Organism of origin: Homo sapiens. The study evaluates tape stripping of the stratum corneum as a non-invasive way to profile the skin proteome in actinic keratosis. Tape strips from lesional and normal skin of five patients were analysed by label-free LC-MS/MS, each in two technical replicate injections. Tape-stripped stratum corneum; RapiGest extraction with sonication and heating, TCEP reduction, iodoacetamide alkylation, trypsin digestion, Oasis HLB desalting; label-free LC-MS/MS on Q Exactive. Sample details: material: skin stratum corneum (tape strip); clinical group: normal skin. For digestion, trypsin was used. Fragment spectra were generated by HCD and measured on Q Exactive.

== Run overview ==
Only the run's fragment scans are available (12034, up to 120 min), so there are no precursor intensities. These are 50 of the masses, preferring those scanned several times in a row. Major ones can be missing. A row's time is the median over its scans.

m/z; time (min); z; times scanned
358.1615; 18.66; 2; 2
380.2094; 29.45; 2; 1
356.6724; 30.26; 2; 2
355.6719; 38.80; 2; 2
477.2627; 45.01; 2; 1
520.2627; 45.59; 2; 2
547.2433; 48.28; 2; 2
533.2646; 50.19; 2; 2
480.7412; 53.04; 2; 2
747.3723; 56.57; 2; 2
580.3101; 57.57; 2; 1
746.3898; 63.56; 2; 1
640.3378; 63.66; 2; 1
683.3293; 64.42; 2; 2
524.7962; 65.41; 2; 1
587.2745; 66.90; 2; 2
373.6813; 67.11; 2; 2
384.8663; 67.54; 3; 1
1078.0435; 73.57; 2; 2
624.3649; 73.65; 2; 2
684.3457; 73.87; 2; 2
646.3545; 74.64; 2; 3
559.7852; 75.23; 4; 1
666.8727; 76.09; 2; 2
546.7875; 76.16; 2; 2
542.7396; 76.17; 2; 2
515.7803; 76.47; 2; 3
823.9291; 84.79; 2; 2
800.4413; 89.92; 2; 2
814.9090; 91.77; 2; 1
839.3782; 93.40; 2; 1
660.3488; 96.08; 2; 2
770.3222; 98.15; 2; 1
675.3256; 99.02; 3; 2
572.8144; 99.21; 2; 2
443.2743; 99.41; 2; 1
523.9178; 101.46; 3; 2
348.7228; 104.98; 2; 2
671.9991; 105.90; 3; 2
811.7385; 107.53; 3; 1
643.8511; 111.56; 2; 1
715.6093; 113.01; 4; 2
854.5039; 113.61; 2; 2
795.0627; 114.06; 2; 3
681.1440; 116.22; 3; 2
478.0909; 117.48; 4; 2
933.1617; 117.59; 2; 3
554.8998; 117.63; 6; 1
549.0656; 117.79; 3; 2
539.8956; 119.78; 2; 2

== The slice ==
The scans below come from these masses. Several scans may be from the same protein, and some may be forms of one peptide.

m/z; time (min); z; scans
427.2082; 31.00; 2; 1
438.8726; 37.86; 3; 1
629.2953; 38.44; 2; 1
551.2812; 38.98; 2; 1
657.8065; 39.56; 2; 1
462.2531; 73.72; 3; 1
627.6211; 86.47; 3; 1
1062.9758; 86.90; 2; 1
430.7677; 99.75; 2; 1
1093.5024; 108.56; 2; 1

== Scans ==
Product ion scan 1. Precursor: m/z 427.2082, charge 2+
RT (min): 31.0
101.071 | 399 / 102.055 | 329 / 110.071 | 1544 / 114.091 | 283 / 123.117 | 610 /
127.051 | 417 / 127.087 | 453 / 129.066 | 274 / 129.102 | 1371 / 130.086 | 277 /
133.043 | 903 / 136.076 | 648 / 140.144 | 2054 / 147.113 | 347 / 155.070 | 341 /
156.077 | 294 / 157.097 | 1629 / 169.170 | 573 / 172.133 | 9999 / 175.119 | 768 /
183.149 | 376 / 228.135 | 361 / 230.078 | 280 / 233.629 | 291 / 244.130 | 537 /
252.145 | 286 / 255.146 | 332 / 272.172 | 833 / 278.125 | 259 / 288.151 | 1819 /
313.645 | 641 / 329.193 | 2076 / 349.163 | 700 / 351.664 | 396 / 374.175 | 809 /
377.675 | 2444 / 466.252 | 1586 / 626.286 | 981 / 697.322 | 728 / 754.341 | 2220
Proposed peptides:
1. VGAC[Carbamidomethyl]HGPR, 0.99
Fragment matches:
377.675	y7++
754.341	y7+
329.193	y3+
157.097	b2+
466.252	y4+
110.071	imm. H
129.102	a2+
626.286	y5+
133.043	imm. C(cam)
272.172	y2+
175.119	y1+
697.322	y6+
349.163	y6++
313.645	y5++
101.071	internal-GA-CO
228.135	b3+
255.146	y2-NH3+
233.629	y4++
129.066	internal-GA

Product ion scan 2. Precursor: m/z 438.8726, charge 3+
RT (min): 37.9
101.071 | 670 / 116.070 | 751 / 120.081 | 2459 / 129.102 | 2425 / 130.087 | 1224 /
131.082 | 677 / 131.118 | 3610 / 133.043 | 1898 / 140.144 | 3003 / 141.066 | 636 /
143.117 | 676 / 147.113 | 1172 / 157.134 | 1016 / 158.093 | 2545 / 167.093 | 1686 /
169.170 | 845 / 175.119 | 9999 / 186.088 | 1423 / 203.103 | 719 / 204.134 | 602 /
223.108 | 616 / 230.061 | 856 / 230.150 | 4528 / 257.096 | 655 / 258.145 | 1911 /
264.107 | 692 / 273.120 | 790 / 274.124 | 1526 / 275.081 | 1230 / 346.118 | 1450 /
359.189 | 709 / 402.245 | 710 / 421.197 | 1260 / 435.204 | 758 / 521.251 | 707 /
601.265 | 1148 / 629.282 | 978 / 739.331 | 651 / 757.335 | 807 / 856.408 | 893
Proposed peptides:
1. LC[Carbamidomethyl]NAVQH[Carbamidomethyl]C[Carbamidomethyl]QK, 0.90
Fragment matches:
129.102	y1-H2O+
258.145	y2-NH3+
133.043	imm. C(cam)
274.124	b2+
130.087	y1-NH3+
147.113	y1+
601.265	y9++
629.282	y4+
856.408	y6+
757.335	y5+
435.204	y3+
521.251	y8++
101.071	imm. Q

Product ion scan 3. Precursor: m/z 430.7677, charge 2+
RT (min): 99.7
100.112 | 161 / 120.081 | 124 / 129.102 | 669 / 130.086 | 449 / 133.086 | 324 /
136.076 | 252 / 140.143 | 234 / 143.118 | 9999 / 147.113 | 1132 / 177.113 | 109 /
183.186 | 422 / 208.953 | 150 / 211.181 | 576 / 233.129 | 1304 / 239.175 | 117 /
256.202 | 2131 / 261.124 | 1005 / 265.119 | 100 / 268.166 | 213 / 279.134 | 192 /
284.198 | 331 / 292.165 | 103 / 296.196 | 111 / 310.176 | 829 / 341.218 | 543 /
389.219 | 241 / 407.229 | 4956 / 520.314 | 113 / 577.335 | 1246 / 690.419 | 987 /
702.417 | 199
Proposed peptides:
1. [Carbamidomethyl]-ILGIPYK, 0.90
Fragment matches:
143.118	a1+
407.229	y3+
256.202	a2+
233.129	internal-PY-CO
577.335	y5+
147.113	y1+
261.124	internal-PY
690.419	y6+
310.176	y2+
129.102	y1-H2O+
341.218	b3+
130.086	y1-NH3+
284.198	b2+
136.076	imm. Y
389.219	y3-H2O+
268.166	internal-GIP
520.314	y4+
292.165	y2-H2O+

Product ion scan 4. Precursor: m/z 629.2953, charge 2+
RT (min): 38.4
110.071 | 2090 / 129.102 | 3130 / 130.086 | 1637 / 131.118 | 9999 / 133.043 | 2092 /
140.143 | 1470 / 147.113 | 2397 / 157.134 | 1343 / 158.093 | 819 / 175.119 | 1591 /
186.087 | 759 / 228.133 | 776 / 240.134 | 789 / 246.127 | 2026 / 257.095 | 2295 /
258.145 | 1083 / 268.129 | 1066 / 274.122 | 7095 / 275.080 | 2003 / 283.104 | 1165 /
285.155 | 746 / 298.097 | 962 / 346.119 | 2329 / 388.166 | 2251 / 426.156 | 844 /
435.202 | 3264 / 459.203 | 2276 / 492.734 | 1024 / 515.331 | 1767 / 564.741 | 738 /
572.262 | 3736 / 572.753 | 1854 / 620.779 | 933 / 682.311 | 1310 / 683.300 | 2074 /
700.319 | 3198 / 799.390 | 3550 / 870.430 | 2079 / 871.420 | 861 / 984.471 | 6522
Relative to scan 2, the neutral mass is about 57.02 Da lighter. The peaks in common include scan 2's b2+, y1+ and y3+. Shifted by that mass, divided by the ion's charge: that scan's y4+ to 572.262, y5+ to 700.319, y6+ to 799.390, y8++ to 492.734, y9++ to 572.753.
Proposed peptides:
1. LC[Carbamidomethyl]NAVQHC[Carbamidomethyl]QK, 0.99
Fragment matches:
274.122	b2+
984.471	y8+
572.262	y4+
799.390	y6+
435.202	y3+
700.319	y5+
129.102	y1-H2O+
147.113	y1+
346.119	internal-C[Carbamidomethyl]NA
459.203	b4+
388.166	b3+
133.043	imm. C(cam)
110.071	imm. H
870.430	y7+
683.300	y5-NH3+
246.127	a2+
275.080	internal-C[Carbamidomethyl]N
572.753	y9++
130.086	y1-NH3+
258.145	y2-NH3+
492.734	y8++
298.097	internal-HC[Carbamidomethyl]
620.779	precursor-NH3++
426.156	internal-QHC[Carbamidomethyl]
158.093	internal-NA-CO
228.133	internal-VQ
186.087	internal-NA
285.155	internal-NAV

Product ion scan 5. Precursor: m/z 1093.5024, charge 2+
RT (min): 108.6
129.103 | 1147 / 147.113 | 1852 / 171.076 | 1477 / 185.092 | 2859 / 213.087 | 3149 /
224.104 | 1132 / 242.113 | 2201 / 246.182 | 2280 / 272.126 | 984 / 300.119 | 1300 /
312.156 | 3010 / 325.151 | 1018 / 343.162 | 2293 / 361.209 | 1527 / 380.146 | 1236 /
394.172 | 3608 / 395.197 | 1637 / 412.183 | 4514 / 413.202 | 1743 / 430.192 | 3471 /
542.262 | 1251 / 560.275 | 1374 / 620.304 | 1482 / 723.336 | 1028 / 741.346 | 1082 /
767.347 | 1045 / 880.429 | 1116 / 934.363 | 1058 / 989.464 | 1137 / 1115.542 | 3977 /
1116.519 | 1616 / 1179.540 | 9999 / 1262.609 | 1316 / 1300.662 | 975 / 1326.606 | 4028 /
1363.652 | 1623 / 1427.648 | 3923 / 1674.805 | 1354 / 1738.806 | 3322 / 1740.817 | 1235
Proposed peptides:
1. GTTTSPDVTFPSDLM[Oxidation]C[Carbamidomethyl]VDVK, 0.99
Fragment matches:
1179.540	y10+
1326.606	y11+
1115.542	y10-CH4SO+
1427.648	y12+
430.192	b5-H2O+
1738.806	y15+
213.087	internal-PD
312.156	internal-PDV
185.092	internal-SP
343.162	b4-H2O+
246.182	y2+
242.113	b3-H2O+
147.113	y1+
413.202	internal-PDVT
1363.652	y12-CH4SO+
361.209	y3+
620.304	y5+
560.275	internal-PDVTF
1674.805	y15-CH4SO+
1262.609	y11-CH4SO+
300.119	internal-SPD
129.103	y1-H2O+
989.464	b10-H2O+
880.429	y7+
741.346	b8-H2O+
767.347	y6+

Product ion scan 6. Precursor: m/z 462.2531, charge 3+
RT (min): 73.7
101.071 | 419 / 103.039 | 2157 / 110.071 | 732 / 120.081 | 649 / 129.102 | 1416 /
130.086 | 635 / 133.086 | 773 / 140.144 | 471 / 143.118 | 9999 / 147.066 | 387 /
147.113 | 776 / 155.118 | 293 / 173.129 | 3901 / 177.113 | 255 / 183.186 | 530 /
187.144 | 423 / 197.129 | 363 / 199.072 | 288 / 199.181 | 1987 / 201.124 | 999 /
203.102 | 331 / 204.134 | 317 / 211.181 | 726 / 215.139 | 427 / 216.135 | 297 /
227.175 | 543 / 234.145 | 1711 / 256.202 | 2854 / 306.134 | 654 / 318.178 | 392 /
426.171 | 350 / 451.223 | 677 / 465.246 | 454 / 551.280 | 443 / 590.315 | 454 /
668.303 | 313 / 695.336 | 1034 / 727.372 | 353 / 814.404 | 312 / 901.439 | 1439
Proposed peptides:
1. [Carbamidomethyl]-LLTVSSHNLESK, 0.70
2. anything else, 0.30
Fragment matches:
143.118	a1+
173.129	internal-TV-CO
256.202	a2+
234.145	y2+
901.439	y8+
129.102	y1-H2O+
201.124	internal-TV
147.113	y1+
110.071	imm. H
451.223	y8++
130.086	y1-NH3+
590.315	y5+
551.280	y10++
215.139	internal-LT
187.144	internal-LT-CO
197.129	internal-LT-H2O
727.372	y6+
426.171	internal-SSHN
814.404	y7+
216.135	y2-H2O+

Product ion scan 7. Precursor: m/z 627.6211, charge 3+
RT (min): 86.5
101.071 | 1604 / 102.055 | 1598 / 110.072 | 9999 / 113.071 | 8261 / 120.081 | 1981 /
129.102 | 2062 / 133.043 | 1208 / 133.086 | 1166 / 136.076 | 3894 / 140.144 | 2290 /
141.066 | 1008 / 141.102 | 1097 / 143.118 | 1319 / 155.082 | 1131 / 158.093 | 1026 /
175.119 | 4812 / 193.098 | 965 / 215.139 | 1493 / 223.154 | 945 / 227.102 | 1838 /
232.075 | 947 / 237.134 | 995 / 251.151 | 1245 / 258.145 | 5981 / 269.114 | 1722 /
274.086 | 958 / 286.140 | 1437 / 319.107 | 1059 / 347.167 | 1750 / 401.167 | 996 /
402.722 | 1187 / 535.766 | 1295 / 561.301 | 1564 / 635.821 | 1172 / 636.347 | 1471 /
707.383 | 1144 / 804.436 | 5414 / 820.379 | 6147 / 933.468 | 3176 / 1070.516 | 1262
Proposed peptides:
1. [Carbamidomethyl]-M[Oxidation]NEYTVHLGSDTLGDR, 0.70
2. anything else, 0.30
Fragment matches:
110.072	imm. H
820.379	y8+
258.145	internal-LGS
175.119	y1+
136.076	imm. Y
933.468	y9+
347.167	y3+
102.055	imm. E
561.301	y5+
215.139	internal-TL
286.140	internal-LGD
535.766	y10++
1070.516	y10+
251.151	internal-HL
635.821	y12++
319.107	b2+
158.093	y1-NH3+
237.134	internal-VH
223.154	internal-HL-CO

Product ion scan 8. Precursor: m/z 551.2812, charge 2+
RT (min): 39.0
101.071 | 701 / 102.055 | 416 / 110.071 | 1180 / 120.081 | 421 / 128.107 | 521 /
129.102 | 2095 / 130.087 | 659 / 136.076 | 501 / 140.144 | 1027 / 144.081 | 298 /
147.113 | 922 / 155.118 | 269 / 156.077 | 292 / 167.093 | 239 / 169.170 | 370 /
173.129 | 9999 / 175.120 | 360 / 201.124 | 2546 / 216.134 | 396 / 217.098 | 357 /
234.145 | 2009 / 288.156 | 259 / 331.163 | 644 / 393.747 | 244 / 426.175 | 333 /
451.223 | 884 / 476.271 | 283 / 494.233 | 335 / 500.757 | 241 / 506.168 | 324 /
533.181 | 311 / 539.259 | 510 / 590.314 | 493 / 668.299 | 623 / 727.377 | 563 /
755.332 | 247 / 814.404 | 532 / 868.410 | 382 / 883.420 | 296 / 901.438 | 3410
Proposed peptides:
1. TVSSHNLESK, 0.99
Fragment matches:
173.129	a2+
901.438	y8+
201.124	b2+
129.102	y1-H2O+
234.145	y2+
110.071	imm. H
147.113	y1+
451.223	y8++
130.087	y1-NH3+
727.377	y6+
814.404	y7+
590.314	y5+
102.055	imm. E
216.134	y2-H2O+
868.410	b8+
494.233	b5-H2O+
426.175	internal-SSHN
883.420	y8-H2O+
476.271	y4+
288.156	b3+
500.757	y9++

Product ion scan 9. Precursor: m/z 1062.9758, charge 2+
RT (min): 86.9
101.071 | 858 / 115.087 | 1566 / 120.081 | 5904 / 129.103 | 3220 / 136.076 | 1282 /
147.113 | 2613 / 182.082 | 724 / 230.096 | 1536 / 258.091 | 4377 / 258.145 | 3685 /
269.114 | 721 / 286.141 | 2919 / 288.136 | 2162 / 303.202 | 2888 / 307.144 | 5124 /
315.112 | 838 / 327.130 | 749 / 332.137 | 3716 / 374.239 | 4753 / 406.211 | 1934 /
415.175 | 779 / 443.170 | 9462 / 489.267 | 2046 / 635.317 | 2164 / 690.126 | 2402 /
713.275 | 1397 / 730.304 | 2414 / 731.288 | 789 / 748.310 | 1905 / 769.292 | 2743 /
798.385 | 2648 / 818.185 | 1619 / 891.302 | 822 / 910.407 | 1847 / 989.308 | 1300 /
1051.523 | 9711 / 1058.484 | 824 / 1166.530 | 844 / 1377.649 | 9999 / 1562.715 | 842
Proposed peptides:
1. GTFPC[Carbamidomethyl]GQPNDPGVYTQVC[Carbamidomethyl]K, 0.99
Fragment matches:
1377.649	y12+
1051.523	y9+
443.170	internal-PC[Carbamidomethyl]GQ
120.081	imm. F
307.144	y2+
258.091	internal-PC[Carbamidomethyl]
129.103	y1-H2O+
798.385	y6+
147.113	y1+
730.304	b7-H2O+
635.317	y5+
288.136	b3-H2O+
406.211	y3+
748.310	b7+
910.407	y16++
230.096	internal-PC[Carbamidomethyl]-CO
136.076	imm. Y
101.071	imm. Q
1166.530	y10+
1562.715	y14+
315.112	internal-PC[Carbamidomethyl]G
731.288	b7-NH3+
327.130	internal-PND

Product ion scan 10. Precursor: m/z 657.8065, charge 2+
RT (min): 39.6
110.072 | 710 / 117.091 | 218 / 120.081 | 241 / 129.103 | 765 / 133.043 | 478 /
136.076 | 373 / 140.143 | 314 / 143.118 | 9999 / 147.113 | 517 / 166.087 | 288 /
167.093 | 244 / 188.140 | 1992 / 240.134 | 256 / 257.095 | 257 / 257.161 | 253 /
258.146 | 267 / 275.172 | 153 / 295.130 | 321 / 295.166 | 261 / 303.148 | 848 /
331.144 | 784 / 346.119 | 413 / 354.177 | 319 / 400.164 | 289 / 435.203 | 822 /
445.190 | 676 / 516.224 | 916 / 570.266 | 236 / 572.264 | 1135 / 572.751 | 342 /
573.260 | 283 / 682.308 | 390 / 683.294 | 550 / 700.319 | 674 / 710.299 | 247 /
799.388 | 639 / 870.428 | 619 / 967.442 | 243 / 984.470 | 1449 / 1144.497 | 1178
Against scan 4, this peptide measures about 57.02 Da heavier. Shared peaks include scan 4's y1+, y3+, y4+, y5+, y6+, y7+, y8+ and y9++. Moved by the same mass: scan 4's b2+ to 331.144, b3+ to 445.190, b4+ to 516.224.
Proposed peptides:
1. [Carbamidomethyl]-LC[Carbamidomethyl]NAVQHC[Carbamidomethyl]QK, 0.85
2. anything else, 0.15
Fragment matches:
143.118	a1+
984.470	y8+
1144.497	y9+
572.264	y4+
516.224	b4+
303.148	a2+
435.203	y3+
331.144	b2+
129.103	y1-H2O+
110.072	imm. H
445.190	b3+
700.319	y5+
799.388	y6+
870.428	y7+
683.294	y5-NH3+
147.113	y1+
133.043	imm. C(cam)
346.119	internal-C[Carbamidomethyl]NA
572.751	y9++
258.146	y2-NH3+
257.161	y2-H2O+
967.442	y8-NH3+
275.172	y2+

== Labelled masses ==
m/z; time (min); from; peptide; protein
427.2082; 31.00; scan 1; VGAC[Carbamidomethyl]HGPR; PSAPL1
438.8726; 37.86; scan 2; LC[Carbamidomethyl]NAVQH[Carbamidomethyl]C[Carbamidomethyl]QK; PSAPL1
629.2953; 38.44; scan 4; LC[Carbamidomethyl]NAVQHC[Carbamidomethyl]QK; PSAPL1
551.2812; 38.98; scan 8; TVSSHNLESK; PSAPL1
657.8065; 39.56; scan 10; [Carbamidomethyl]-LC[Carbamidomethyl]NAVQHC[Carbamidomethyl]QK; PSAPL1
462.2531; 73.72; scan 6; [Carbamidomethyl]-LLTVSSHNLESK (uncertain); PSAPL1, if the peptide is right
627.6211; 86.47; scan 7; [Carbamidomethyl]-M[Oxidation]NEYTVHLGSDTLGDR (uncertain); KLK7, if the peptide is right
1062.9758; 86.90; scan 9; GTFPC[Carbamidomethyl]GQPNDPGVYTQVC[Carbamidomethyl]K; KLK7
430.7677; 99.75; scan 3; [Carbamidomethyl]-ILGIPYK; SERPINB13
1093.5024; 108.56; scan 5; GTTTSPDVTFPSDLM[Oxidation]C[Carbamidomethyl]VDVK; KLK7

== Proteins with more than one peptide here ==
- Scans 1, 2, 4, 8 and 10: 3 peptides of Proactivator polypeptide-like 1 (PSAPL1, Q6NUJ1). These scans cover residues 404-413, 466-473 and 498-507 of its 521 residues. Scan 6 may belong here too.
- Scans 5 and 9: 2 peptides of Kallikrein-7 (KLK7, P49862). These scans cover residues 150-169 and 222-240 of its 253 residues. Scan 7 may belong here too.